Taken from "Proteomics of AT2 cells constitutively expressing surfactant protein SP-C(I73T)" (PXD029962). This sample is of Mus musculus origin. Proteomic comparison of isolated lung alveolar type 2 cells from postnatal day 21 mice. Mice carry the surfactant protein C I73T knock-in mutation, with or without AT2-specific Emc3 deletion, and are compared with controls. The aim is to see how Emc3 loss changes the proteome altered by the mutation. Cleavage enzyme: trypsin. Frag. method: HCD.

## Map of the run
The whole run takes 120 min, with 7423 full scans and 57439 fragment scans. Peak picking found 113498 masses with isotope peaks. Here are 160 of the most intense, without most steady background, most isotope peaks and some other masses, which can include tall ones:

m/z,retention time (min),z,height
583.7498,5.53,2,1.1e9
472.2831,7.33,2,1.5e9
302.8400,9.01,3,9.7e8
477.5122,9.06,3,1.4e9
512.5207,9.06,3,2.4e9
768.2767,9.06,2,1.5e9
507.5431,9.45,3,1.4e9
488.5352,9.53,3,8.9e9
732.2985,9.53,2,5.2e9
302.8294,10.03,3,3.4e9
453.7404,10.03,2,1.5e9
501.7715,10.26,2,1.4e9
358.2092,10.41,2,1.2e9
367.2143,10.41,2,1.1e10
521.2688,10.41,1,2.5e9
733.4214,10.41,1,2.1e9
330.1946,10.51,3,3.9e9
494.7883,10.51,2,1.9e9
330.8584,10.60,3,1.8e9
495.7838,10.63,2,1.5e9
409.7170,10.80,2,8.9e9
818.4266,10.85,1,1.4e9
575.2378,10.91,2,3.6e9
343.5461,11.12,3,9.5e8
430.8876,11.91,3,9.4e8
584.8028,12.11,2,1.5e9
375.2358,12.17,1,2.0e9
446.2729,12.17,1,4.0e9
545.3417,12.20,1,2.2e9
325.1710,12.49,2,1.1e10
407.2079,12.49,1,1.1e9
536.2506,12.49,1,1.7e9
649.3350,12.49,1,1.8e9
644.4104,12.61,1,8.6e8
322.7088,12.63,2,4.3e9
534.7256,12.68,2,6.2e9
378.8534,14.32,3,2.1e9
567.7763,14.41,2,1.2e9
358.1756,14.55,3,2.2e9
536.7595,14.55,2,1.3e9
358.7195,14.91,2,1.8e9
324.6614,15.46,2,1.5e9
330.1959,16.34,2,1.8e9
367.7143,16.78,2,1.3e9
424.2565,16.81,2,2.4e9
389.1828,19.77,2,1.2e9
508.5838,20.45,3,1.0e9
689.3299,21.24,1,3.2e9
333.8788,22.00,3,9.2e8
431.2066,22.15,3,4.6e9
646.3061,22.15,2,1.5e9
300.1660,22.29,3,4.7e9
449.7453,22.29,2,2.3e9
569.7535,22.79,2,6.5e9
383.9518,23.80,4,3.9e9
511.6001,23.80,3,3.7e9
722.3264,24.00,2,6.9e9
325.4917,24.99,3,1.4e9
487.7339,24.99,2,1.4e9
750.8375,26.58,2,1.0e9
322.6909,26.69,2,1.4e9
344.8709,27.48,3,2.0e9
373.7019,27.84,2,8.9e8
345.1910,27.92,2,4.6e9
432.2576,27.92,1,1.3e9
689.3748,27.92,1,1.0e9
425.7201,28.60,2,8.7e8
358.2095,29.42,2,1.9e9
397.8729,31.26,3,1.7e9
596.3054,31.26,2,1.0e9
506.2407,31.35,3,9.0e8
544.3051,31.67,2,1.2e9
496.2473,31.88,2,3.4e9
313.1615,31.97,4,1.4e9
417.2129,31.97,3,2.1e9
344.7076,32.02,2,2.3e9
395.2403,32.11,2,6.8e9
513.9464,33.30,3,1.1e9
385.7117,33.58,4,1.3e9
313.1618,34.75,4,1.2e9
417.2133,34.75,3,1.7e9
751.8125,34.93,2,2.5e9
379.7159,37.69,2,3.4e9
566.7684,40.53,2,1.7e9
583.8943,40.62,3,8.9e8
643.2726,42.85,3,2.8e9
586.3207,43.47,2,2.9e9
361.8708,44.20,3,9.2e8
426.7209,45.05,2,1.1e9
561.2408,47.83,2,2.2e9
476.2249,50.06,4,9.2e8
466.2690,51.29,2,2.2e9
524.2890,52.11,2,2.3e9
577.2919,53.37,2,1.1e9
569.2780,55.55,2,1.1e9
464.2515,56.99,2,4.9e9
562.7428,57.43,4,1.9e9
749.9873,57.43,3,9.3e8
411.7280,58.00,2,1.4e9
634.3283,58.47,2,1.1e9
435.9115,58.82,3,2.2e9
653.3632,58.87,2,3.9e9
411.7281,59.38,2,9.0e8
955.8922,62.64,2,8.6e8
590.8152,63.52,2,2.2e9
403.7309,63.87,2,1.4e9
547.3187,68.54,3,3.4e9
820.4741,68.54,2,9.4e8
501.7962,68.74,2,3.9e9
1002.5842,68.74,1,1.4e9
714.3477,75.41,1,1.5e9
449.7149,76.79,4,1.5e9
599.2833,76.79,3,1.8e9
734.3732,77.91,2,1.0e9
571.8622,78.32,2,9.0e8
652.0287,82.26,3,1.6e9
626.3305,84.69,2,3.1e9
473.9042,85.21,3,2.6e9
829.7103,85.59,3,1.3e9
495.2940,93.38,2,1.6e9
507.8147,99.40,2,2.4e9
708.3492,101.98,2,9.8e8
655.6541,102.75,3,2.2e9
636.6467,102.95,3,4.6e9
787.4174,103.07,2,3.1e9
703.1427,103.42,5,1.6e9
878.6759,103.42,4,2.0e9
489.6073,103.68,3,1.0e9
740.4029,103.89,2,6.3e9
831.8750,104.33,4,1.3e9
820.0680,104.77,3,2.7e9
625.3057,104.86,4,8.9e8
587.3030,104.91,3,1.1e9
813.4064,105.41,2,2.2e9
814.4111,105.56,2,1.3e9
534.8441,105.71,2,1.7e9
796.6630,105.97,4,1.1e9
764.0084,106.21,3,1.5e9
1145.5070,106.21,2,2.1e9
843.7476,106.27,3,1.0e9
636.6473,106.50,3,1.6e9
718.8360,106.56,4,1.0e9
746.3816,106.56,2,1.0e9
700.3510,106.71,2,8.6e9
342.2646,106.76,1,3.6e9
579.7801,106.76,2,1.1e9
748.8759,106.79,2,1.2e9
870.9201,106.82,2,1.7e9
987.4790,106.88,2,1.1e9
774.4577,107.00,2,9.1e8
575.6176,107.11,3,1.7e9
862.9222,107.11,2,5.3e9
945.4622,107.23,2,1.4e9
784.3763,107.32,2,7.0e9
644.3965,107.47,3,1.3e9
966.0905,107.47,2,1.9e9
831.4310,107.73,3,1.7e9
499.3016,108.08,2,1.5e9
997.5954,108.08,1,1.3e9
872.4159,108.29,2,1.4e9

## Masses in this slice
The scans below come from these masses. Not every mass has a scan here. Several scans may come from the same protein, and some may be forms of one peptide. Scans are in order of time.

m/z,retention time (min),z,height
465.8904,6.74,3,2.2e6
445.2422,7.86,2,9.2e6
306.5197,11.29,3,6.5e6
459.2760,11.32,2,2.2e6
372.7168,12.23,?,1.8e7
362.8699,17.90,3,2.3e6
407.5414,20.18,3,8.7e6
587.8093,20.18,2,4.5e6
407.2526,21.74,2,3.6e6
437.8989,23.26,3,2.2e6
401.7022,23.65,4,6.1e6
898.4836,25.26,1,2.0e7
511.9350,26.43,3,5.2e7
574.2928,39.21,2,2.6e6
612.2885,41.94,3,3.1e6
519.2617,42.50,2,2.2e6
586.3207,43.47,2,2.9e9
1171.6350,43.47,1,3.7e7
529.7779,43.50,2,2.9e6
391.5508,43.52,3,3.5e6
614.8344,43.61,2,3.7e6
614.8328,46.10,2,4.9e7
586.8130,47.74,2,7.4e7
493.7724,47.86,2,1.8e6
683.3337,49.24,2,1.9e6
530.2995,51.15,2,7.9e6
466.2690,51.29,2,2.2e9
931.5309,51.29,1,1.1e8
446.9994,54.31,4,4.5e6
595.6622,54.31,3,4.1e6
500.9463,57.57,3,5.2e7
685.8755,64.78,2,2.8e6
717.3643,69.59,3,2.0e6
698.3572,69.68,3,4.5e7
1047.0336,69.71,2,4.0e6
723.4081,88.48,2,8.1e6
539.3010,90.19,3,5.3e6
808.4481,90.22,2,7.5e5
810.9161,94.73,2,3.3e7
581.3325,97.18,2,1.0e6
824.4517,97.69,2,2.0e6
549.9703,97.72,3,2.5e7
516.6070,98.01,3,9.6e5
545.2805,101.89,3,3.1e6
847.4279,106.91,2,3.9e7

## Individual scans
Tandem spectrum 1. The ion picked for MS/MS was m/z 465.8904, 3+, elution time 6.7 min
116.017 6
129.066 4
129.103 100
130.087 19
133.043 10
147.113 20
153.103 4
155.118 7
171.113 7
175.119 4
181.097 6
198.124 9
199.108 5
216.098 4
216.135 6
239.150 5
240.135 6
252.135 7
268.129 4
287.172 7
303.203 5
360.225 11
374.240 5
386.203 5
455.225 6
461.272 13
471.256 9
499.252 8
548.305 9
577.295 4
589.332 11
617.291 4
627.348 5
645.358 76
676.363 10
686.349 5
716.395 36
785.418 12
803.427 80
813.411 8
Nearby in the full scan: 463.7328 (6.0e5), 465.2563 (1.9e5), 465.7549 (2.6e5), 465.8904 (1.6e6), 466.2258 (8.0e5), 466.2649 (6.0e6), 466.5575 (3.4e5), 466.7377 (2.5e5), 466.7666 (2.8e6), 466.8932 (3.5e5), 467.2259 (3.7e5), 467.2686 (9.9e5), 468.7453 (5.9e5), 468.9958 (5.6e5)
Identified fragments:
147.113 y1
374.240 y3
589.332 y5
676.363 y6
386.203 b3
129.103 y1-H2O
130.087 y1-NH3
239.150 b2-H2O
240.135 b2-NH3
455.225 b4-H2O
133.043 imm(C(cam))
Possible identities:
#1 KQESSC[Carbamidomethyl]SSQNIK (prob. 90%)
From: DCC-interacting protein 13-beta (Appl2, Q8K3G9)
Another precursor seems to contribute: KSAPSTGGVK [z=2] - b2 216.135, b3 287.172, y3 303.203, y4 360.225, y5 461.272, b5 471.256, y6 548.305, y7 645.358, b8 686.349, y8 716.395, b9 785.418, y9 803.427

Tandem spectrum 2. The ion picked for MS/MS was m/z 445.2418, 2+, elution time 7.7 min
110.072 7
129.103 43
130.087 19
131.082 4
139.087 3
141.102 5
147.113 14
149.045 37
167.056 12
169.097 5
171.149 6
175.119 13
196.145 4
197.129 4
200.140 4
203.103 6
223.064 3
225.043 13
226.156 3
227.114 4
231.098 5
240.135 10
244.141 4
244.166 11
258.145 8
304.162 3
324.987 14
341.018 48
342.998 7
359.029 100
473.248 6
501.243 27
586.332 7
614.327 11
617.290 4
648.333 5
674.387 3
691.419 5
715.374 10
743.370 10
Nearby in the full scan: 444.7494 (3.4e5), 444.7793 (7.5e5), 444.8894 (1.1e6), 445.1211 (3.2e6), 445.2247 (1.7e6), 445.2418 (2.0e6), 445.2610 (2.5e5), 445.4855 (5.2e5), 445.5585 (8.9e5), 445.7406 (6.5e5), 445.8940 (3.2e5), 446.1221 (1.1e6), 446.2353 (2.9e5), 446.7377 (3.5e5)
Identified fragments:
147.113 y1
648.333 y5
614.327 b5
743.370 b6
129.103 y1-H2O
130.087 y1-NH3
258.145 y2-H2O
586.332 a5
715.374 a6
Possible identities:
#1 QLTDREK (prob. 65%)
#2 SRQELEK (prob. 15%)
More than one sequence is compatible with the scan.
From: Nuclear factor NF-kappa-B p105 subunit (Nfkb1, P25799), if the peptide is right

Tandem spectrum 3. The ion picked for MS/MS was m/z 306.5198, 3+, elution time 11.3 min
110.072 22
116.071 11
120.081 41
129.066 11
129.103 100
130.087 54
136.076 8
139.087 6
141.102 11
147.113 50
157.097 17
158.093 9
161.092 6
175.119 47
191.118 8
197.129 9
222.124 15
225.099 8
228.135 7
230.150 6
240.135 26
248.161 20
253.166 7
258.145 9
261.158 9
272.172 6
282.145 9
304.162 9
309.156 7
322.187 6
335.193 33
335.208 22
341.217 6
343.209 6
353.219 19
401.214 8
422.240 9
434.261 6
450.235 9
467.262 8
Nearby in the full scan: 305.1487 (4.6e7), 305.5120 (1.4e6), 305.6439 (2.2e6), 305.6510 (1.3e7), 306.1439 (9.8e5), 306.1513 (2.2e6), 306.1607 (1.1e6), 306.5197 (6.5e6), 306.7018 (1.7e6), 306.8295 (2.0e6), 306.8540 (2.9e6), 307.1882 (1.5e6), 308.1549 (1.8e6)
Identified fragments:
147.113 y1
248.161 y2
335.193 y3
434.261 y4
129.103 y1-H2O
130.087 y1-NH3
230.150 y2-H2O
116.071 y2-NH3++
322.187 y6-H2O++
240.135 b2-NH3
120.081 b2-H2O++
353.219 b3-NH3
467.262 b4-NH3
228.135 LN internal
Possible identities:
#1 QKLNVSTK (prob. 99%)
From: Myosin-11 (Myh11, O08638)

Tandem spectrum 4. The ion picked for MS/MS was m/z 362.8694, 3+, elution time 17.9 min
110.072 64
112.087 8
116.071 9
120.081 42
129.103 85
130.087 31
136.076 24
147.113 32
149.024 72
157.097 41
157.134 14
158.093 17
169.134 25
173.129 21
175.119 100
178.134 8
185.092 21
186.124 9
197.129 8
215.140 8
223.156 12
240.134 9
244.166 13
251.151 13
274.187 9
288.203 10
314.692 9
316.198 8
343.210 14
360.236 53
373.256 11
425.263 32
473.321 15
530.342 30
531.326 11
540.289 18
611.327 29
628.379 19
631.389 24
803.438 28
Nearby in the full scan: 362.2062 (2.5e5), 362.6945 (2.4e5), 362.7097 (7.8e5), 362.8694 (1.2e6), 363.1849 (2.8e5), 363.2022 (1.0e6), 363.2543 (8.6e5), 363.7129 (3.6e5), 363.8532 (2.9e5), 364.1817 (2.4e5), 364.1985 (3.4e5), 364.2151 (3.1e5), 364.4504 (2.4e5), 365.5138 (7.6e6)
Identified fragments:
175.119 y1
360.236 y3
473.321 y4
530.342 y5
631.389 y6
316.198 y6++
803.438 y8
185.092 b2
158.093 y1-NH3
343.210 y3-NH3
157.097 a2
112.087 imm(R-NH3)
Possible identities:
#1 SPVGDTGLGKR (prob. 99%)
From: 182 kDa tankyrase-1-binding protein (Tnks1bp1, P58871)

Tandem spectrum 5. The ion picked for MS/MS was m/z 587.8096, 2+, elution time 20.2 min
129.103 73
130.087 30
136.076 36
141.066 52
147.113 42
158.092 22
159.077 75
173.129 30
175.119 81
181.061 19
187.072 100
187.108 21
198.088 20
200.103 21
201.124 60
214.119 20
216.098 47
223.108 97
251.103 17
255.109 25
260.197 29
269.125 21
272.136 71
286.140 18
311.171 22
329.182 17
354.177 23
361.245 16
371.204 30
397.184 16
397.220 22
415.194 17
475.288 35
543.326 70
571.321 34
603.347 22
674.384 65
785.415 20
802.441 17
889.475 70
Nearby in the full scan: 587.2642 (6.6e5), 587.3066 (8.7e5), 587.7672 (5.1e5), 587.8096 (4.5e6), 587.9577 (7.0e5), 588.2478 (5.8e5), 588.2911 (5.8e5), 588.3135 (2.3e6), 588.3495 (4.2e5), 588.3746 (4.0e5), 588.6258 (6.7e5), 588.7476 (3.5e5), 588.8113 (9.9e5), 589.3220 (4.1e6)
Identified fragments:
147.113 y1
260.197 y2
361.245 y3
475.288 y4
603.347 y5
674.384 y6
802.441 y7
889.475 y8
187.072 b2
286.140 b3
129.103 y1-H2O
130.087 y1-NH3
329.182 y6-NH3++
785.415 y7-NH3
159.077 a2
415.194 SQAQ internal
Possible identities:
#1 GEVSQAQNTLK (prob. 99%)
From: Early endosome antigen 1 (Eea1, Q8BL66)

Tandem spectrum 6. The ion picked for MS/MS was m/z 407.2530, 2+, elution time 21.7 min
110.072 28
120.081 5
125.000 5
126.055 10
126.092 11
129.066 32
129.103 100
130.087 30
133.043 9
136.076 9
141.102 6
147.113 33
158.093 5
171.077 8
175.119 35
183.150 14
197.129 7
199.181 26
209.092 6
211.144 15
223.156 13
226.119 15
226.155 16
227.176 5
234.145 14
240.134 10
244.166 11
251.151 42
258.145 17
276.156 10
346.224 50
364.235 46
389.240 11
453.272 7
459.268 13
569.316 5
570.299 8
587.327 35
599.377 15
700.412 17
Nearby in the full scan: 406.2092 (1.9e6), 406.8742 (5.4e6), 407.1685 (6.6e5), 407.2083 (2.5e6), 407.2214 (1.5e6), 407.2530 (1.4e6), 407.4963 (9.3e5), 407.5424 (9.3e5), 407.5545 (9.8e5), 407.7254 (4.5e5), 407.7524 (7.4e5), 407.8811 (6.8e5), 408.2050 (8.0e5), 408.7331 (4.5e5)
Identified fragments:
175.119 y1
459.268 y4
587.327 y5
700.412 y6
227.176 b2
158.093 y1-NH3
570.299 y5-NH3
199.181 a2
Possible identities:
#1 ILQNAVR (prob. 80%)
From: Cleavage and polyadenylation specificity factor subunit 1 (Cpsf1, Q9EPU4), if the peptide is right

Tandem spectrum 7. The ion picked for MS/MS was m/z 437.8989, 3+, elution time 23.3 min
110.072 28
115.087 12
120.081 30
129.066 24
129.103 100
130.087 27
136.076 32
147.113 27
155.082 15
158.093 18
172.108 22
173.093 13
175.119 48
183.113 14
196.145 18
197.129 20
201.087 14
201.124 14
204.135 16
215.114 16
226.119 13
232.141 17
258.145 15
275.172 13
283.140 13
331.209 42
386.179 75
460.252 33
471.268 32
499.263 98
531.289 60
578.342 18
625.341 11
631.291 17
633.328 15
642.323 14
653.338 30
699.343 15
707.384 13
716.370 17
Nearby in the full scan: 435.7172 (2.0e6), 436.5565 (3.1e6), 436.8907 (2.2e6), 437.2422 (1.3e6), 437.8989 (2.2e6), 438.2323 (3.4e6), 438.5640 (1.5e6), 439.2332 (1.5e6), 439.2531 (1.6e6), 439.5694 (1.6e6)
Identified fragments:
175.119 y1
232.141 y2
331.209 y3
460.252 y4
531.289 y5
716.370 y7
386.179 b3
499.263 b4
653.338 b6
158.093 y1-NH3
215.114 y2-NH3
642.323 y6-NH3
699.343 y7-NH3
471.268 a4
625.341 a6
155.082 PG internal
173.093 AE-CO internal
201.087 AE internal
283.140 PGQ internal
Possible identities:
#1 NRDLPGQAEVGR (prob. 99%)
From: 182 kDa tankyrase-1-binding protein (Tnks1bp1, P58871)

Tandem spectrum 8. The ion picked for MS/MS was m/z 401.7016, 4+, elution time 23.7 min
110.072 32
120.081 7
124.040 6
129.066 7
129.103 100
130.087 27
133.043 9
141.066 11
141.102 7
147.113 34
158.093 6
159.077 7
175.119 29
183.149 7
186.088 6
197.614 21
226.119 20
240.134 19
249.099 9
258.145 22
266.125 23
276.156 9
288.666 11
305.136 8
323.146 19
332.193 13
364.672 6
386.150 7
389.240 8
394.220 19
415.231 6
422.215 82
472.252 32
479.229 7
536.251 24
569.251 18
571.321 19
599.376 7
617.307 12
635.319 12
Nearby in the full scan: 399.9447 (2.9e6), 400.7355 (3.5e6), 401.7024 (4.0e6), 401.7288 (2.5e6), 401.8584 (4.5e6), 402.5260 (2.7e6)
Identified fragments:
147.113 y1
332.193 y3
479.229 y4
536.251 y5
635.319 y6
266.125 b2
323.146 b3
422.215 b4
569.251 b5
129.103 y1-H2O
130.087 y1-NH3
258.145 y2-NH3
415.231 y4-CH4SO
472.252 y5-CH4SO
571.321 y6-CH4SO
249.099 b2-NH3
305.136 b3-H2O
394.220 a4
158.093 QG-CO internal
186.088 QG internal
110.072 imm(H)
Possible identities:
#1 HQGVM[Oxidation]VGIMVGM[Oxidation]GQK (prob. 85%)
#2 HQGVMVGIM[Oxidation]VGM[Oxidation]GQK (prob. 10%)
The peaks do not settle the modification site.
From: Gamma actin-like protein (Actg1, Q9QZ83)

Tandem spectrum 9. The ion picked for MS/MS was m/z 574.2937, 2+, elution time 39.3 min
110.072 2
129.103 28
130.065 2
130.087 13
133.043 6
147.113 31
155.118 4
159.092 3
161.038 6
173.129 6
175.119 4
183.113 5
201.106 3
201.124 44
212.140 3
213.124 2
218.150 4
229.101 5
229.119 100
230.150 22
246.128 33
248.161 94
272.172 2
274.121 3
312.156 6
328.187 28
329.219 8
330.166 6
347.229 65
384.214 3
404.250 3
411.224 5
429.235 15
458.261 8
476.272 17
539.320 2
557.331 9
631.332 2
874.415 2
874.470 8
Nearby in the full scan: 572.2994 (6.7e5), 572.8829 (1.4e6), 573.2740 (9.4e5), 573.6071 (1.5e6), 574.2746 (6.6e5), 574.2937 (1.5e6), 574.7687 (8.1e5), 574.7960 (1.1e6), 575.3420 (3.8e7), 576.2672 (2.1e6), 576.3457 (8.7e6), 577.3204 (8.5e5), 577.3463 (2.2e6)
Identified fragments:
147.113 y1
218.150 y2
404.250 y4
874.470 y9
274.121 b2
129.103 y1-H2O
130.087 y1-NH3
201.124 y2-NH3
133.043 a1
246.128 a2
Possible identities:
#1 C[Carbamidomethyl]IGGENLSVAK (prob. 65%)
From: 26S proteasome non-ATPase regulatory subunit 5 (Psmd5, Q8BJY1), if the peptide is right

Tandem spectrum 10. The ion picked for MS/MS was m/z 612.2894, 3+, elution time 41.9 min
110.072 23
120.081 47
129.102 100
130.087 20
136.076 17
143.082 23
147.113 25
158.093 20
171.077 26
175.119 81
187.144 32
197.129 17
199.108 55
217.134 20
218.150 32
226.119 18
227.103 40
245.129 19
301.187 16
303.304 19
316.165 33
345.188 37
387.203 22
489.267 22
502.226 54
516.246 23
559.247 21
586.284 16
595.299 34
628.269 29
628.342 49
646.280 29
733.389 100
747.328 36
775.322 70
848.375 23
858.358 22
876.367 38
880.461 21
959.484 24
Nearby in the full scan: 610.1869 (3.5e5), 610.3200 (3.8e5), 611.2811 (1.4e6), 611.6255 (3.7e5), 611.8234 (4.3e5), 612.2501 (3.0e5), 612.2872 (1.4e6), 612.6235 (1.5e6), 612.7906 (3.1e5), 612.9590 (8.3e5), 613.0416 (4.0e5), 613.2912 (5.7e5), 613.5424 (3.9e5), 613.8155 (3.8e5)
Identified fragments:
147.113 y1
218.150 y2
489.267 y5
733.389 y7
959.484 y9
387.203 b3
502.226 b4
559.247 b5
646.280 b6
775.322 b7
876.367 b8
129.102 y1-H2O
130.087 y1-NH3
586.284 y11-H2O++
628.269 b6-H2O
858.358 b8-H2O
747.328 a7
848.375 a8
143.082 AA internal
199.108 TP internal
217.134 PF-CO internal
227.103 PE internal
245.129 PF internal
316.165 PFA internal
516.246 PFAAE internal
120.081 imm(F)
Possible identities:
#1 RETDGSETPEPFAAEAK (prob. 99%)
From: Staphylococcal nuclease domain-containing protein 1 (Snd1, Q78PY7)

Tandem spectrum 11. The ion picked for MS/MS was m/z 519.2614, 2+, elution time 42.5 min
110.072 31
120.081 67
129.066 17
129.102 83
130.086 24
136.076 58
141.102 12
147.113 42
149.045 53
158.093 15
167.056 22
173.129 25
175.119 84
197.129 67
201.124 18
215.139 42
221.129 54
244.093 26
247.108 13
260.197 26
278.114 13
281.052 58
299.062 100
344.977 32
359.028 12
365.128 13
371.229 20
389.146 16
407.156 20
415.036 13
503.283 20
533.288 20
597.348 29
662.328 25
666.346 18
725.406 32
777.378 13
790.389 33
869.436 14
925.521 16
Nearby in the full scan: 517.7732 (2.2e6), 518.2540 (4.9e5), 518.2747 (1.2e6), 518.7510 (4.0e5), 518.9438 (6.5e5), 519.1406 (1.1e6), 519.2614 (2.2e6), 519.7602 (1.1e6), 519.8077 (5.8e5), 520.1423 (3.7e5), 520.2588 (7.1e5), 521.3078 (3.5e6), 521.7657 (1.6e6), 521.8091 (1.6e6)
Identified fragments:
147.113 y1
260.197 y2
503.283 y4
666.346 y5
129.102 y1-H2O
130.086 y1-NH3
371.229 y3-H2O
777.378 y6-H2O
215.139 a2
389.146 EYN-H2O internal
407.156 EYN internal
136.076 imm(Y)
Possible identities:
#1 ELEYNEIK (prob. 99%)
From: DDB1- and CUL4-associated factor 11 (Dcaf11, Q91VU6)

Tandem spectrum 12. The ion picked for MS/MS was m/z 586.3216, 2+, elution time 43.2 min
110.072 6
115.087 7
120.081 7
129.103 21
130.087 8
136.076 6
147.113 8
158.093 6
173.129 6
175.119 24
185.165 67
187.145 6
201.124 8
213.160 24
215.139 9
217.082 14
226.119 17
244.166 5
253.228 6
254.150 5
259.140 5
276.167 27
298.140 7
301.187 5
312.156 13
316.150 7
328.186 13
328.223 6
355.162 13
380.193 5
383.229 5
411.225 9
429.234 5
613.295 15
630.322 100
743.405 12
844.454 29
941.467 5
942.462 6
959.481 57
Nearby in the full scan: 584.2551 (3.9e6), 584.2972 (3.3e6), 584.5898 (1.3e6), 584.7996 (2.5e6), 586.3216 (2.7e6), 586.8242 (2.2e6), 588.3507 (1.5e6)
Identified fragments:
175.119 y1
276.167 y2
630.322 y5
743.405 y6
844.454 y7
959.481 y8
213.160 b2
328.186 b3
429.234 b4
158.093 y1-NH3
259.140 y2-NH3
613.295 y5-NH3
941.467 y8-H2O
942.462 y8-NH3
411.225 b4-H2O
185.165 a2
187.145 TL-CO internal
215.139 TL internal
217.082 DT internal
226.119 PQ internal
298.140 VDT-H2O internal
316.150 VDT internal
355.162 PQE internal
Possible identities:
#1 LVDTLPQETR (prob. 99%)
From: Uteroglobin (Scgb1a1, Q06318)

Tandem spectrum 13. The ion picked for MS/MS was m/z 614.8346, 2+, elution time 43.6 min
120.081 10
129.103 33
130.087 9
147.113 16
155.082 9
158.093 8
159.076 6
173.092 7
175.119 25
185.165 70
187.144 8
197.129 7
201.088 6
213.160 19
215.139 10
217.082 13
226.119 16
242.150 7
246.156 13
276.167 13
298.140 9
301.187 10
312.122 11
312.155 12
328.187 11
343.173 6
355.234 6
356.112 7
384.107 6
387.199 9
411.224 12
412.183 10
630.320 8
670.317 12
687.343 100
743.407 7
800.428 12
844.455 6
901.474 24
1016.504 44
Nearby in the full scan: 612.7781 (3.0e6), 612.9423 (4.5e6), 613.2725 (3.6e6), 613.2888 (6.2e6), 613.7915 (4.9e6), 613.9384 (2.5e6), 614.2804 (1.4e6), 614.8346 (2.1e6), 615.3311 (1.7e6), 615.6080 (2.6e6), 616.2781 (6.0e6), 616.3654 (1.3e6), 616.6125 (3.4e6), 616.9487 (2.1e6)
Compared with scan 12, this peptide measures about 57.03 Da heavier. Recurring here: that scan's b2, b3, y1 and y2. Moved by the same mass: scan 12's y5 to 687.343, y6 to 800.428, y7 to 901.474, y8 to 1016.504.
Identified fragments:
175.119 y1
276.167 y2
687.343 y5
800.428 y6
901.474 y7
1016.504 y8
213.160 b2
328.187 b3
158.093 y1-NH3
670.317 y5-NH3
411.224 b4-H2O
185.165 a2
187.144 TL-CO internal
197.129 TL-H2O internal
215.139 TL internal
217.082 DT internal
226.119 PQ internal
412.183 PQE[Carbamidomethyl] internal
Possible identities:
#1 LVDTLPQE[Carbamidomethyl]TR (prob. 65%)
From: Uteroglobin (Scgb1a1, Q06318), if the peptide is right

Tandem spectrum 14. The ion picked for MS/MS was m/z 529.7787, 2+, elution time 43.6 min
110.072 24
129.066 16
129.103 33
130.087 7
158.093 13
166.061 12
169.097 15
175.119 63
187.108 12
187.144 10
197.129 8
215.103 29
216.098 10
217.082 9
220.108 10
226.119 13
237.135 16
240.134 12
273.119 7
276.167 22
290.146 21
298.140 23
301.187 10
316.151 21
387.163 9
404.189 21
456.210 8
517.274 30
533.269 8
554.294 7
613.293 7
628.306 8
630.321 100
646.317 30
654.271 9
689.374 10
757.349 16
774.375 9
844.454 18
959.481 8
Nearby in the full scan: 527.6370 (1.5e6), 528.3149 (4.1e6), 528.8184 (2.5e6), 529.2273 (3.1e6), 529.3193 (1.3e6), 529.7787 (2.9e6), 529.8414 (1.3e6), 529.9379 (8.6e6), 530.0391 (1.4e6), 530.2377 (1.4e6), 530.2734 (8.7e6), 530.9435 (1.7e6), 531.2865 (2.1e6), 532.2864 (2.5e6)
Compared with scan 12, the neutral mass is about 113.09 Da lighter. The two peak together, so the shorter may have broken off the longer in the ion source. The peaks in common include scan 12's y1, y2, y5, y7 and y8. Shifted by that mass: scan 12's b3 to 215.103 (b2 here), b4 to 316.151 (b3 here).
Identified fragments:
175.119 y1
276.167 y2
533.269 y4
630.321 y5
844.454 y7
959.481 y8
215.103 b2
316.151 b3
158.093 y1-NH3
613.293 y5-NH3
298.140 b3-H2O
187.108 a2
217.082 DT internal
226.119 PQ internal
456.210 PQET internal
Possible identities:
#1 VDTLPQETR (prob. 99%)
From: Uteroglobin (Scgb1a1, Q06318)

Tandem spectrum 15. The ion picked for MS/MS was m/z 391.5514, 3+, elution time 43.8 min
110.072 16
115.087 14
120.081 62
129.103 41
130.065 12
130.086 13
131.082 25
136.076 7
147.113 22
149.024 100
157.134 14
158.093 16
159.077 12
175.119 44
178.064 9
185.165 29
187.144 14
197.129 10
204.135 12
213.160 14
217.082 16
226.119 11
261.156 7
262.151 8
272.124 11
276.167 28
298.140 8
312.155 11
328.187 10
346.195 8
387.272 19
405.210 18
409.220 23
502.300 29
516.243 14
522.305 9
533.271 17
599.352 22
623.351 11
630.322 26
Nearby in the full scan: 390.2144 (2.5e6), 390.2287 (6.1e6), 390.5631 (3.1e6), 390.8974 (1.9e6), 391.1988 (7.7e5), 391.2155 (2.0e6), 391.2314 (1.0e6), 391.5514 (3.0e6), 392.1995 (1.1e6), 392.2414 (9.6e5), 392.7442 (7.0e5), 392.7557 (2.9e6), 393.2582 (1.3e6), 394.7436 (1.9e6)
Identified fragments:
175.119 y1
276.167 y2
405.210 y3
533.271 y4
630.322 y5
213.160 b2
328.187 b3
158.093 y1-NH3
516.243 y4-NH3
185.165 a2
Possible identities:
#1 LVDTLPQETR with an M+1 precursor (prob. 99%)
From: Uteroglobin (Scgb1a1, Q06318)

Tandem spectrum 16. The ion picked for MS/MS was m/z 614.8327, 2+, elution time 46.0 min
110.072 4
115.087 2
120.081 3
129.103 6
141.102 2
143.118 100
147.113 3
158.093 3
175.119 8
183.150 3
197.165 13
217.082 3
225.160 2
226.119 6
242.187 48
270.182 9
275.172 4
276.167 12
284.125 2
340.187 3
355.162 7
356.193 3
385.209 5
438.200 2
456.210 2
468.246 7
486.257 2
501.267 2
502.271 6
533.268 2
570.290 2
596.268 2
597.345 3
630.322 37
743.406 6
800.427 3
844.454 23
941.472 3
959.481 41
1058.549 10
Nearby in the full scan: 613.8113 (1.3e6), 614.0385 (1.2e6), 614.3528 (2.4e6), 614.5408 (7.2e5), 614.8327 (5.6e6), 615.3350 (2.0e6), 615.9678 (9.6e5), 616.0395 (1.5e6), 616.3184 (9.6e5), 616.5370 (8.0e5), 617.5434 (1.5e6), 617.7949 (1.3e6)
Compared with scan 12, the neutral mass is about 57.02 Da heavier. The peaks in common include that scan's y1, y2, y5, y6, y7 and y8. Moved by the same mass: that scan's b2 to 270.182, b3 to 385.209, b4 to 486.257.
Identified fragments:
175.119 y1
276.167 y2
533.268 y4
630.322 y5
743.406 y6
844.454 y7
959.481 y8
1058.549 y9
270.182 b2
385.209 b3
486.257 b4
158.093 y1-NH3
941.472 y8-H2O
468.246 b4-H2O
143.118 a1
242.187 a2
217.082 DT internal
226.119 PQ internal
355.162 PQE internal
456.210 PQET internal
Possible identities:
#1 [Carbamidomethyl]-LVDTLPQETR (prob. 85%)
From: Uteroglobin (Scgb1a1, Q06318)

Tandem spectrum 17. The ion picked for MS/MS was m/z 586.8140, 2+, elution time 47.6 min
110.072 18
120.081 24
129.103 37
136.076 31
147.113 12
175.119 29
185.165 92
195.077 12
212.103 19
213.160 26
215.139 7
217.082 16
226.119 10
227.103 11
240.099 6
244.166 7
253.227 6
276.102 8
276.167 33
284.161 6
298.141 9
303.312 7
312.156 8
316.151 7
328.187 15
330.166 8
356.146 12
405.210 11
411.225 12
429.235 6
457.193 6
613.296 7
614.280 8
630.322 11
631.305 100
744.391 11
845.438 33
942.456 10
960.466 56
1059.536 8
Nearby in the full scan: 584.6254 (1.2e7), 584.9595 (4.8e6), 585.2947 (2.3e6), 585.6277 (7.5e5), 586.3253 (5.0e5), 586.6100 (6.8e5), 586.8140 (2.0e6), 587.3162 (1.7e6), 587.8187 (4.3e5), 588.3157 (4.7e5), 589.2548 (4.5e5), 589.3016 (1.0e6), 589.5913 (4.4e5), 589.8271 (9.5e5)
Compared with scan 12, this peptide measures about 0.98 Da heavier. Recurring here: scan 12's b2, b3, b4, y1 and y2. Moved by the same mass: that scan's y5 to 631.305, y6 to 744.391, y7 to 845.438, y8 to 960.466.
Identified fragments:
175.119 y1
276.167 y2
405.210 y3
631.305 y5
744.391 y6
845.438 y7
960.466 y8
1059.536 y9
213.160 b2
328.187 b3
429.235 b4
613.296 y5-H2O
614.280 y5-NH3
942.456 y8-H2O
411.225 b4-H2O
185.165 a2
215.139 TL internal
217.082 DT internal
227.103 PQ[Deamidated] internal
298.141 VDT-H2O internal
312.156 DTL-H2O internal
316.151 VDT internal
330.166 DTL internal
356.146 PQ[Deamidated]E internal
457.193 PQ[Deamidated]ET internal
Possible identities:
#1 LVDTLPQ[Deamidated]ETR (prob. 95%)
From: Uteroglobin (Scgb1a1, Q06318)

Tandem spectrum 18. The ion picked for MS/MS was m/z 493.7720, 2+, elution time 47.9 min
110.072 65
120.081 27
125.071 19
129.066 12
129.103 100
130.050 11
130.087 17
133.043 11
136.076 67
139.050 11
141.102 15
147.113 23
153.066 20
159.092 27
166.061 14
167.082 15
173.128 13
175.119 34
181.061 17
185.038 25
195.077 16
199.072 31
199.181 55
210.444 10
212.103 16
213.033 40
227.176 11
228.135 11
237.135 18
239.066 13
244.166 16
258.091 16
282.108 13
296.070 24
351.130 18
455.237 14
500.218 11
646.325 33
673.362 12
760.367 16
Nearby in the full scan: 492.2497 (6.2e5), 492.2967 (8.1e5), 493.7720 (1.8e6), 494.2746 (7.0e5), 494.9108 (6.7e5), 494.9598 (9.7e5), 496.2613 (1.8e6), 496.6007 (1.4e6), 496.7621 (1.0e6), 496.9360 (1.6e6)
Identified fragments:
147.113 y1
646.325 y5
760.367 y6
227.176 b2
129.103 y1-H2O
130.087 y1-NH3
199.181 a2
133.043 imm(C(cam))
Possible identities:
#1 LLNPC[Carbamidomethyl]LEK (prob. 90%)
From: Transformation/transcription domain-associated protein (Trrap, Q80YV3)

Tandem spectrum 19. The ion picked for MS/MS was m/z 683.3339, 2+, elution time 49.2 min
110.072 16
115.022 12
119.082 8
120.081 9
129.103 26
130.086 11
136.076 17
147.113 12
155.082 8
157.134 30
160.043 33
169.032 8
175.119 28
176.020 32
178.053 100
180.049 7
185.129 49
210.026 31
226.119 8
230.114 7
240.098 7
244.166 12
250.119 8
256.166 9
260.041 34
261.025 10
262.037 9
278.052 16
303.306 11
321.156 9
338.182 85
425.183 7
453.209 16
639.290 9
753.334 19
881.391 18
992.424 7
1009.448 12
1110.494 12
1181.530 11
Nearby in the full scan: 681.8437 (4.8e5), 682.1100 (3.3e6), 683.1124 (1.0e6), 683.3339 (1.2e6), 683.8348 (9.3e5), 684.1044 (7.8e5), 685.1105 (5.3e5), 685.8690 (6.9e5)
Identified fragments:
175.119 y1
338.182 y2
453.209 y3
639.290 y4
753.334 y5
881.391 y6
1009.448 y7
1110.494 y8
1181.530 y9
185.129 b2
256.166 b3
321.156 y2-NH3
992.424 y7-NH3
157.134 a2
230.114 TQ internal
136.076 imm(Y)
Possible identities:
#1 LAATQQNWDYR (prob. 99%)
From: DDB1- and CUL4-associated factor 11 (Dcaf11, Q91VU6)

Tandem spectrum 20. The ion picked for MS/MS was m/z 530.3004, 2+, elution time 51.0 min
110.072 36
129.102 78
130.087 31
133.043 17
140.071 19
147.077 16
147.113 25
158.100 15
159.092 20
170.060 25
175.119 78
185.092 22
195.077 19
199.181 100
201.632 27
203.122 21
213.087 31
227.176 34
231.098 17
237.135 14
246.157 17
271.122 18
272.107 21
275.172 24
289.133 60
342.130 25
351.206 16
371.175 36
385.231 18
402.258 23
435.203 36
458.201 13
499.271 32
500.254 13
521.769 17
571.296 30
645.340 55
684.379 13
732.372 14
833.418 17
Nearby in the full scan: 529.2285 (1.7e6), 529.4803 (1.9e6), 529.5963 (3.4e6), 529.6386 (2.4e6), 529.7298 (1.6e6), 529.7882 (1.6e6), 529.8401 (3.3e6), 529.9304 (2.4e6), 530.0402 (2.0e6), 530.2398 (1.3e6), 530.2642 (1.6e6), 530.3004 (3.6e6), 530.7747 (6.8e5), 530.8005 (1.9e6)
Identified fragments:
147.077 y1
275.172 y2
435.203 y3
645.340 y5
732.372 y6
833.418 y7
227.176 b2
199.181 a2
371.175 PLC[Carbamidomethyl] internal
499.271 PLC[Carbamidomethyl]K internal
133.043 imm(C(cam))
Possible identities:
#1 ILTSPLC[Carbamidomethyl]KQ (prob. 99%)
From: Uteroglobin (Scgb1a1, Q06318)

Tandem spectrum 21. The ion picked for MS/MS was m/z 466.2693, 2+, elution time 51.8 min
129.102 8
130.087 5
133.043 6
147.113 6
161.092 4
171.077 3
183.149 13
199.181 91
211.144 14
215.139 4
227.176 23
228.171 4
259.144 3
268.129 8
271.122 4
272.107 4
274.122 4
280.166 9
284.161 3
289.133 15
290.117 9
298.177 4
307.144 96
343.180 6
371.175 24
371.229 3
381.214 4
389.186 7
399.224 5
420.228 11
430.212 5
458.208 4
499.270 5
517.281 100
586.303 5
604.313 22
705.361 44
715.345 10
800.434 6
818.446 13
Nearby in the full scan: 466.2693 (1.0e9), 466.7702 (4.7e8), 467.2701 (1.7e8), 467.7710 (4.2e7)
Compared with scan 20, this peptide measures about 128.06 Da lighter. The peaks in common include that scan's b2. Shifted by that mass: that scan's y2 to 147.113 (y1 here), y3 to 307.144 (y2 here), y5 to 517.281 (y4 here), y6 to 604.313 (y5 here), y7 to 705.361 (y6 here).
Identified fragments:
147.113 y1
307.144 y2
420.228 y3
517.281 y4
259.144 y4++
604.313 y5
705.361 y6
818.446 y7
227.176 b2
129.102 y1-H2O
130.087 y1-NH3
289.133 y2-H2O
290.117 y2-NH3
499.270 y4-H2O
586.303 y5-H2O
800.434 y7-H2O
199.181 a2
183.149 PL-CO internal
211.144 PL internal
215.139 LT internal
274.122 LC[Carbamidomethyl] internal
280.166 SPL-H2O internal
298.177 SPL internal
371.175 PLC[Carbamidomethyl] internal
399.224 LTSP internal
458.208 SPLC[Carbamidomethyl] internal
133.043 imm(C(cam))
Possible identities:
#1 ILTSPLC[Carbamidomethyl]K (prob. 99%)
From: Uteroglobin (Scgb1a1, Q06318)

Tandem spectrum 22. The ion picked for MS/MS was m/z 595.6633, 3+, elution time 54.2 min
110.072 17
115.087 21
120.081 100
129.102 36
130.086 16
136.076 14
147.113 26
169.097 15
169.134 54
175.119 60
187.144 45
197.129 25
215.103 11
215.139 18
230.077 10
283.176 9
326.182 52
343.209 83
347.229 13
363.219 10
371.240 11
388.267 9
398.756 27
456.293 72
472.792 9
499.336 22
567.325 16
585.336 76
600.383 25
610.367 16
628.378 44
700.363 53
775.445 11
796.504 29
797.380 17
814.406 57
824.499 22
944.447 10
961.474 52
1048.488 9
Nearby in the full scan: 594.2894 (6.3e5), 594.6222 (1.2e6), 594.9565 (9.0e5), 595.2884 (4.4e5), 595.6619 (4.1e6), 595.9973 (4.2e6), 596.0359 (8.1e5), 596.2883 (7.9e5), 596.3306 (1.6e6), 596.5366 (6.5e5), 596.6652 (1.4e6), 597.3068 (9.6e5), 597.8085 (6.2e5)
Identified fragments:
175.119 y1
343.209 y3
456.293 y4
585.336 y5
700.363 y6
814.406 y7
961.474 y8
215.139 b2
371.240 b3
499.336 b4
628.378 b5
363.219 b6++
824.499 b7
326.182 y3-NH3
567.325 y5-H2O
797.380 y7-NH3
944.447 y8-NH3
197.129 b2-H2O
610.367 b5-H2O
187.144 a2
600.383 a5
796.504 a7
169.097 PA internal
230.077 ND internal
120.081 imm(F)
Possible identities:
#1 TLRKEPVFNDELPAR (prob. 99%)
From: Flavin-containing monooxygenase 3 (Fmo3, P97501)

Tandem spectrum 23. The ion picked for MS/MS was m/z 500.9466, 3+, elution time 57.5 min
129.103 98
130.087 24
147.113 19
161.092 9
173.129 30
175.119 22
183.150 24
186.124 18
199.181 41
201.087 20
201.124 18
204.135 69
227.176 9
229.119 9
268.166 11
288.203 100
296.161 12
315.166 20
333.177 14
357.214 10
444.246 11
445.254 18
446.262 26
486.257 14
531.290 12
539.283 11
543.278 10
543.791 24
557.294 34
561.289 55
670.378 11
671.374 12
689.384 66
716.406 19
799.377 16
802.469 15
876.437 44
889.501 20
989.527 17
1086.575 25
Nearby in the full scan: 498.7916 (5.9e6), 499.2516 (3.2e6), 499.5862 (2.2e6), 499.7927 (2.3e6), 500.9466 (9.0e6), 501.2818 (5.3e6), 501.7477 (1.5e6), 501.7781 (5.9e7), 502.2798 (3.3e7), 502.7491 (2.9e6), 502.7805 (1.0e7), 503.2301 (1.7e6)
Against scan 20, this peptide measures about 441.23 Da heavier. Recurring here: that scan's b2. Moved by the same mass: that scan's y2 to 716.406 (y5 here), y3 to 876.437 (y6 here), y5 to 1086.575 (y8 here).
Identified fragments:
175.119 y1
288.203 y2
531.290 y4
716.406 y5
876.437 y6
989.527 y7
1086.575 y8
543.791 y8++
227.176 b2
486.257 y7-H2O++
199.181 a2
799.377 PLC[Carbamidomethyl]K[Carbamidomethyl]QD internal
Possible identities:
#1 ILTSPLC[Carbamidomethyl]K[Carbamidomethyl]QDLR (prob. 90%)
From: Uteroglobin (Scgb1a1, Q06318)

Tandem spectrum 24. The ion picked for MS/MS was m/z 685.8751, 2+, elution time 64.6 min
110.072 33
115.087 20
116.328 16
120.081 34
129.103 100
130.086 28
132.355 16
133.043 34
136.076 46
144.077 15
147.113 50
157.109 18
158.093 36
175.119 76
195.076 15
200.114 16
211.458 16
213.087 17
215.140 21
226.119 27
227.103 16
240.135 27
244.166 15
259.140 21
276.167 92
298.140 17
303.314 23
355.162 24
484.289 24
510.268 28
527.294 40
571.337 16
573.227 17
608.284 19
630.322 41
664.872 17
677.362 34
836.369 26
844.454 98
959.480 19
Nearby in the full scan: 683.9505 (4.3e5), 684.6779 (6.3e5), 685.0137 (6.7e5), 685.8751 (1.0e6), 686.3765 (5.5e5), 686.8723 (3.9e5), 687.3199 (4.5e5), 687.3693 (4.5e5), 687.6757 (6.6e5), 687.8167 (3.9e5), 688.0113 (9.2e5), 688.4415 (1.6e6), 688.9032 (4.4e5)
Against scan 16, the neutral mass is about 142.08 Da heavier. Recurring here: scan 16's y1, y2, y5, y7 and y8. Moved by the same mass: that scan's b3 to 527.294 (b4 here).
Identified fragments:
175.119 y1
276.167 y2
630.322 y5
844.454 y7
959.480 y8
200.114 b1
527.294 b4
157.109 y1-H2O
158.093 y1-NH3
259.140 y2-NH3
510.268 b4-NH3
677.362 p-NH3++
215.140 TL internal
226.119 PQ internal
355.162 PQE internal
Possible identities:
#1 [Carbamyl]-RLVDTLPQETR (prob. 85%)
From: Uteroglobin (Scgb1a1, Q06318)

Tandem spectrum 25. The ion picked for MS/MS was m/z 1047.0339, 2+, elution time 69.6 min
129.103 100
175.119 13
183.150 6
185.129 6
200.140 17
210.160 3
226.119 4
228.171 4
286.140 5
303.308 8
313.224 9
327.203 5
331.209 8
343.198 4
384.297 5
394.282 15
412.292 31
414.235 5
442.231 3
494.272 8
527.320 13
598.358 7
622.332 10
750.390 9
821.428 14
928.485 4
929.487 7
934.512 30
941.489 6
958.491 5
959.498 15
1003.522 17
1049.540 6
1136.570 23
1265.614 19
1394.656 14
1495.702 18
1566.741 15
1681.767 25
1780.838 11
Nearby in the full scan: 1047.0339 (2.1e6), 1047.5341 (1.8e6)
Identified fragments:
175.119 y1
331.209 y3
494.272 y4
622.332 y5
750.390 y6
821.428 y7
934.512 y8
1049.540 y9
1136.570 y10
1265.614 y11
1394.656 y12
1495.702 y13
1566.741 y14
1681.767 y15
1780.838 y16
185.129 b2
313.224 b3
412.292 b4
527.320 b5
598.358 b6
394.282 b4-H2O
384.297 a4
200.140 AK internal
228.171 KV internal
286.140 VDA internal
343.198 KVD internal
414.235 AKVD internal
Possible identities:
#1 LAKVDATEESDLAQQYGVR (prob. 99%)
From: Protein disulfide-isomerase (P4hb, P09103)

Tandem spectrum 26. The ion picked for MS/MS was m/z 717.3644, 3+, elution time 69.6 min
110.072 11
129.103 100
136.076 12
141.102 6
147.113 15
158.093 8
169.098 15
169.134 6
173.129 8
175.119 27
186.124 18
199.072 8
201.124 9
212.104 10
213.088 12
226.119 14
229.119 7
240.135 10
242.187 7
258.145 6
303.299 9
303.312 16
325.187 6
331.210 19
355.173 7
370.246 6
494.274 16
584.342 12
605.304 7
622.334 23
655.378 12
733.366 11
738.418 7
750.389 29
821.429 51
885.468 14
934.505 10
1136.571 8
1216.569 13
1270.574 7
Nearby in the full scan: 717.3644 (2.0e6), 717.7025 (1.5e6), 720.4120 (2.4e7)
Identified fragments:
175.119 y1
331.210 y3
494.274 y4
622.334 y5
750.389 y6
821.429 y7
934.505 y8
1136.571 y10
370.246 b3
584.342 b5
655.378 b6
885.468 b8
1216.569 b11
158.093 y1-NH3
605.304 y5-NH3
733.366 y6-NH3
738.418 b7-H2O
201.124 DL-CO internal
229.119 DL internal
136.076 imm(Y)
Possible identities:
#1 [Carbamidomethyl]-LAKVDATEESDLAQQYGVR (prob. 40%)
#2 LAK[Carbamidomethyl]VDATEESDLAQQYGVR (prob. 30%)
The peaks do not settle the modification site.
From: Protein disulfide-isomerase (P4hb, P09103), if the peptide is right

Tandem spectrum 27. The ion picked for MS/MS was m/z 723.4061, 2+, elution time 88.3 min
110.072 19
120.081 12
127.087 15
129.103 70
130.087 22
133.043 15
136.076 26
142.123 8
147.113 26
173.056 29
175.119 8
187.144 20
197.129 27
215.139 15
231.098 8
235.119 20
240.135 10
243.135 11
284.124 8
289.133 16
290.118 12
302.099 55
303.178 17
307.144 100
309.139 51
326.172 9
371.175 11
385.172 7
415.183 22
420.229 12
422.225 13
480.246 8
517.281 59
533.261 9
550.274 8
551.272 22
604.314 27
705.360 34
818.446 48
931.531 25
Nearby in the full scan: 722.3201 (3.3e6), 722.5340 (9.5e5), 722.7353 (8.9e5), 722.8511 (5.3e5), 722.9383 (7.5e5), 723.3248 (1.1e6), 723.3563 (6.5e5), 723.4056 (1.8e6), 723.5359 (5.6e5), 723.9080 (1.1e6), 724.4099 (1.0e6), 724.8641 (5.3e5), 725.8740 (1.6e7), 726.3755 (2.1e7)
Identified fragments:
147.113 y1
307.144 y2
420.229 y3
517.281 y4
604.314 y5
705.360 y6
818.446 y7
931.531 y8
130.087 y1-NH3
289.133 y2-H2O
290.118 y2-NH3
240.135 b2-H2O
129.103 a1
187.144 LT-CO internal
197.129 LT-H2O internal
215.139 LT internal
231.098 TE internal
371.175 PLC[Carbamidomethyl] internal
133.043 imm(C(cam))
Possible identities:
#1 [Carbamyl]-LTEKILTSPLC[Carbamidomethyl]K (prob. 45%)
#2 LTEK[Carbamyl]ILTSPLC[Carbamidomethyl]K (prob. 45%)
The peaks do not settle the modification site.
From: Uteroglobin (Scgb1a1, Q06318)

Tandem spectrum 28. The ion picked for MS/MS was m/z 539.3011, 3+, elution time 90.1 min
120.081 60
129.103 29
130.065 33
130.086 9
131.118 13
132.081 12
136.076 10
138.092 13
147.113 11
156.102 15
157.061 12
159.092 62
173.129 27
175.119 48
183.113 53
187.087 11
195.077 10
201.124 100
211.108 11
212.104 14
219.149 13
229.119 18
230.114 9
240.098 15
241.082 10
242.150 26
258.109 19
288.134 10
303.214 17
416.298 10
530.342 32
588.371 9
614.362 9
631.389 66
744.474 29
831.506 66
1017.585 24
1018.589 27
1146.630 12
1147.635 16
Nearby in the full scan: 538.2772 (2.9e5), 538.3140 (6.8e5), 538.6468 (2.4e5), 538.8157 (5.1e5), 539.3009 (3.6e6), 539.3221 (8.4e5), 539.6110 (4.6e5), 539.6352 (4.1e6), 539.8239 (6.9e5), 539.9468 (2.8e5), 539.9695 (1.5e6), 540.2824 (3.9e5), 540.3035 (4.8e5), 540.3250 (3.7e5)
Identified fragments:
175.119 y1
303.214 y2
416.298 y3
530.342 y4
631.389 y5
744.474 y6
831.506 y7
1017.585 y8
1146.630 y9
229.119 b2
614.362 y5-NH3
211.108 b2-H2O
201.124 a2
230.114 QE-CO internal
240.098 QE-H2O internal
242.150 IQ internal
258.109 QE internal
159.092 imm(W)
1018.589 y8 13C
1147.635 y9 13C
Possible identities:
#1 EVIQEWSLTNIKR (prob. 99%)
From: Talin-1 (Tln1, P26039)

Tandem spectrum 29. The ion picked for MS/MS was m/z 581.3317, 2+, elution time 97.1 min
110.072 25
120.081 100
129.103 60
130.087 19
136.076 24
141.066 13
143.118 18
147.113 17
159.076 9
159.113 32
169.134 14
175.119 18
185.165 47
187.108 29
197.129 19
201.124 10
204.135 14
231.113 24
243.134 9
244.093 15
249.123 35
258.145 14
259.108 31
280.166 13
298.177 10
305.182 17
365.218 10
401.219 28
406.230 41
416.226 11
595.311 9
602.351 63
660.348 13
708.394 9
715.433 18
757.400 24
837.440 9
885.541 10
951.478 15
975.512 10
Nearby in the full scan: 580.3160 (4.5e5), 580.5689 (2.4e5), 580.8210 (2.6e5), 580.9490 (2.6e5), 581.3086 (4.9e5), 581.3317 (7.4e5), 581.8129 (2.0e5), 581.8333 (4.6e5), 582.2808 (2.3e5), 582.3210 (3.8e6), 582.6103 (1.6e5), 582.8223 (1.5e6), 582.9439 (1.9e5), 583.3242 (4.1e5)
Identified fragments:
147.113 y1
204.135 y2
305.182 y3
406.230 y4
602.351 y6
715.433 y7
885.541 y9
129.103 y1-H2O
130.087 y1-NH3
187.108 y2-NH3
259.108 b2-H2O
249.123 a2
141.066 TG-H2O internal
159.076 TG internal
169.134 PV-CO internal
197.129 PV internal
201.124 VT internal
280.166 PVT-H2O internal
298.177 PVT internal
120.081 imm(F)
Possible identities:
#1 EFGILPVTTGK (prob. 99%)
From: [F-actin]-monooxygenase MICAL2 (Mical2, Q8BML1)

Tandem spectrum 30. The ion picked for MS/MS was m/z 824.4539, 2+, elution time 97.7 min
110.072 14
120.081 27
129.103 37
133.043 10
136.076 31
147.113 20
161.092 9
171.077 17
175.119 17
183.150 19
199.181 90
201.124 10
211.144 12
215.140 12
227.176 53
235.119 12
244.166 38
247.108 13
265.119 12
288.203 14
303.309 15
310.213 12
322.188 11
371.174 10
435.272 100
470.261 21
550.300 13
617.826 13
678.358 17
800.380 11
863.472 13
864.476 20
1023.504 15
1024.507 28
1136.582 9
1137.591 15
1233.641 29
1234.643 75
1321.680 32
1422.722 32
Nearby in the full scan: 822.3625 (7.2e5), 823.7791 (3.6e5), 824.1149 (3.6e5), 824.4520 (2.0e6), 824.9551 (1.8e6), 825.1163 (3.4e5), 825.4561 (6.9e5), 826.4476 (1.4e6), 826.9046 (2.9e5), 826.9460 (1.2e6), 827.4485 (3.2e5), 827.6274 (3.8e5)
Against scan 23, this peptide measures about 147.08 Da heavier. Recurring here: that scan's b2. Moved by the same mass: that scan's y1 to 322.188 (y2 here), y2 to 435.272 (y3 here), y4 to 678.358 (y5 here), y5 to 863.472 (y6 here), y6 to 1023.504 (y7 here).
Identified fragments:
322.188 y2
435.272 y3
550.300 y4
678.358 y5
863.472 y6
1023.504 y7
1136.582 y8
1233.641 y9
227.176 b2
310.213 b3-H2O
199.181 a2
183.150 PL-CO internal
211.144 PL internal
215.140 LT internal
371.174 PLC[Carbamidomethyl] internal
120.081 imm(F)
133.043 imm(C(cam))
Possible identities:
#1 ILTSPLC[Carbamidomethyl]K[Carbamidomethyl]QDLRF (prob. 90%)
From: Uteroglobin (Scgb1a1, Q06318)

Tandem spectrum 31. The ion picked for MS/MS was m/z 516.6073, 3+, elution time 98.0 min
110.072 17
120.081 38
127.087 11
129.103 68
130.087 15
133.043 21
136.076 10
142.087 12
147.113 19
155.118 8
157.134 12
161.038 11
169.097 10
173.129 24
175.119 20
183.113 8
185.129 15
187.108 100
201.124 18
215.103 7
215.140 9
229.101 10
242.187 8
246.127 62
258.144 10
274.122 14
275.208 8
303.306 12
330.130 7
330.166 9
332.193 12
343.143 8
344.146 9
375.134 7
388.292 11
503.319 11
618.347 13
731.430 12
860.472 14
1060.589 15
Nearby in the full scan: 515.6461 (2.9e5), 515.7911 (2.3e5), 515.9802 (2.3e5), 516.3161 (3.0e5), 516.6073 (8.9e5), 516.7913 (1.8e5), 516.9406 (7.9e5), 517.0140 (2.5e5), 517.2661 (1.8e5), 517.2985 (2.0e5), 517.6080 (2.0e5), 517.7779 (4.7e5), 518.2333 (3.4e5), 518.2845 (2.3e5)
Identified fragments:
147.113 y1
275.208 y2
388.292 y3
503.319 y4
618.347 y5
731.430 y6
860.472 y7
1060.589 y9
215.103 b2
375.134 b3
129.103 y1-H2O
130.087 y1-NH3
187.108 a2
330.166 SLE internal
344.146 IDD internal
133.043 imm(C(cam))
Possible identities:
#1 DVC[Carbamidomethyl]ISLEIDDLKK (prob. 99%)
From: Eukaryotic translation initiation factor 3 subunit J-A (Eif3j1, Q3UGC7) (or a close relative)

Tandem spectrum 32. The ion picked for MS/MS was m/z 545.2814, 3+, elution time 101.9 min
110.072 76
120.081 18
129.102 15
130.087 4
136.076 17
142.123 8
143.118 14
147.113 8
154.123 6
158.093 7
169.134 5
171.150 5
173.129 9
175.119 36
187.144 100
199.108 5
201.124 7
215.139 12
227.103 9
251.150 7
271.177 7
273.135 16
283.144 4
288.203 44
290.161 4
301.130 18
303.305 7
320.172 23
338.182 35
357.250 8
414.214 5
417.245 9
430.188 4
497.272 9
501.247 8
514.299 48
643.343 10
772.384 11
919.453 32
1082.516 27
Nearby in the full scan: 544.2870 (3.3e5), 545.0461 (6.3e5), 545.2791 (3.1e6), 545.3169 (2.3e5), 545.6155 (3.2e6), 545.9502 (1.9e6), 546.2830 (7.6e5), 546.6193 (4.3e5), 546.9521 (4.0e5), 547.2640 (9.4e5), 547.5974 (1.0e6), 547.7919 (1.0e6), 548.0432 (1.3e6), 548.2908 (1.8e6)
Identified fragments:
175.119 y1
288.203 y2
417.245 y3
514.299 y4
643.343 y5
772.384 y6
919.453 y7
1082.516 y8
215.139 b2
158.093 y1-NH3
271.177 y2-NH3
497.272 y4-NH3
187.144 a2
173.129 LS-CO internal
199.108 EP-CO internal
201.124 LS internal
227.103 EP internal
251.150 LH internal
273.135 HY-CO internal
301.130 HY internal
320.172 SLH-H2O internal
338.182 SLH internal
414.214 LHY internal
501.247 SLHY internal
110.072 imm(H)
120.081 imm(F)
136.076 imm(Y)
Possible identities:
#1 TLSLHYFEEPELR (prob. 99%)
From: Cleavage and polyadenylation specificity factor subunit 1 (Cpsf1, Q9EPU4)

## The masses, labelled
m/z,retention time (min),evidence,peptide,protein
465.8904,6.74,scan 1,KQESSC[Carbamidomethyl]SSQNIK,Appl2
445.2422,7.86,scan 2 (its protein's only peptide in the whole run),QLTDREK (uncertain),"Nfkb1, if the peptide is right (rests on one peptide)"
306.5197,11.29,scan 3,QKLNVSTK,Myh11
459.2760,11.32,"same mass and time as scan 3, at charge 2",QKLNVSTK,Myh11
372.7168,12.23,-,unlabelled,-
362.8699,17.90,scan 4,SPVGDTGLGKR,Tnks1bp1
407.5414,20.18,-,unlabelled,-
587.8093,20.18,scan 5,GEVSQAQNTLK,Eea1
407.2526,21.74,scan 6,ILQNAVR (uncertain),"Cpsf1, if the peptide is right"
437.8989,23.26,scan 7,NRDLPGQAEVGR,Tnks1bp1
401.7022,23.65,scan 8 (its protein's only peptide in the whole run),HQGVM[Oxidation]VGIMVGM[Oxidation]GQK (site uncertain),Actg1 (rests on one peptide)
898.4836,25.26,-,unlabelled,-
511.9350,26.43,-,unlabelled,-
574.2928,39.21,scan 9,C[Carbamidomethyl]IGGENLSVAK (uncertain),"Psmd5, if the peptide is right"
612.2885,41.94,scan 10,RETDGSETPEPFAAEAK,Snd1
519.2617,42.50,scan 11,ELEYNEIK,Dcaf11
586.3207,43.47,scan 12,LVDTLPQETR,Scgb1a1
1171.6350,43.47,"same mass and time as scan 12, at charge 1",LVDTLPQETR,Scgb1a1
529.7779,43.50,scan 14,VDTLPQETR,Scgb1a1
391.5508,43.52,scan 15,LVDTLPQETR with an M+1 precursor,Scgb1a1
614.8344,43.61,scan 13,LVDTLPQE[Carbamidomethyl]TR (uncertain),"Scgb1a1, if the peptide is right"
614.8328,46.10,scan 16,[Carbamidomethyl]-LVDTLPQETR,Scgb1a1
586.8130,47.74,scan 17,LVDTLPQ[Deamidated]ETR,Scgb1a1
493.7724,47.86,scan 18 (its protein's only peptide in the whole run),LLNPC[Carbamidomethyl]LEK,Trrap (rests on one peptide)
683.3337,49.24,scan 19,LAATQQNWDYR,Dcaf11
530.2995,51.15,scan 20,ILTSPLC[Carbamidomethyl]KQ,Scgb1a1
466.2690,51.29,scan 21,ILTSPLC[Carbamidomethyl]K,Scgb1a1
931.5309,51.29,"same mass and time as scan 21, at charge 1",ILTSPLC[Carbamidomethyl]K,Scgb1a1
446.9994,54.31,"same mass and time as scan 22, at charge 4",TLRKEPVFNDELPAR,Fmo3
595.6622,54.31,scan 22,TLRKEPVFNDELPAR,Fmo3
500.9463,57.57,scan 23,ILTSPLC[Carbamidomethyl]K[Carbamidomethyl]QDLR,Scgb1a1
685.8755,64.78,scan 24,[Carbamyl]-RLVDTLPQETR,Scgb1a1
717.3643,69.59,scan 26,[Carbamidomethyl]-LAKVDATEESDLAQQYGVR (only a guess),"P4hb, if the peptide is right"
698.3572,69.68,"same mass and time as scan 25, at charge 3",LAKVDATEESDLAQQYGVR,P4hb
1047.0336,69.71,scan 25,LAKVDATEESDLAQQYGVR,P4hb
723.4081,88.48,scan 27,[Carbamyl]-LTEKILTSPLC[Carbamidomethyl]K (site uncertain),Scgb1a1
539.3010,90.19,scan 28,EVIQEWSLTNIKR,Tln1
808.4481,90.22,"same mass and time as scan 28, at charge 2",EVIQEWSLTNIKR,Tln1
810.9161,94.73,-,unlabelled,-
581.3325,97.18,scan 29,EFGILPVTTGK,Mical2
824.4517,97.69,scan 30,ILTSPLC[Carbamidomethyl]K[Carbamidomethyl]QDLRF,Scgb1a1
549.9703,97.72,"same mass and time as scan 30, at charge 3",ILTSPLC[Carbamidomethyl]K[Carbamidomethyl]QDLRF,Scgb1a1
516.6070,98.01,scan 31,DVC[Carbamidomethyl]ISLEIDDLKK,Eif3j1 (or a close relative)
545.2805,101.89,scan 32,TLSLHYFEEPELR,Cpsf1
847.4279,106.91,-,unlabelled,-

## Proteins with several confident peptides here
- Scans 4 and 7: 2 peptides of 182 kDa tankyrase-1-binding protein (Tnks1bp1, P58871). These scans cover residues 763-773 and 1228-1239 of its 1720 residues.
- Scans 11 and 19: 2 peptides of DDB1- and CUL4-associated factor 11 (Dcaf11, Q91VU6). These scans cover residues 103-110 and 398-408 of its 549 residues.
- Scans 12, 14, 15, 16, 17, 20, 21, 23, 24, 27 and 30: 8 peptides of Uteroglobin (Scgb1a1, Q06318). These scans cover residues 64-74 and 80-96 of its 96 residues. Scan 13 may belong here too.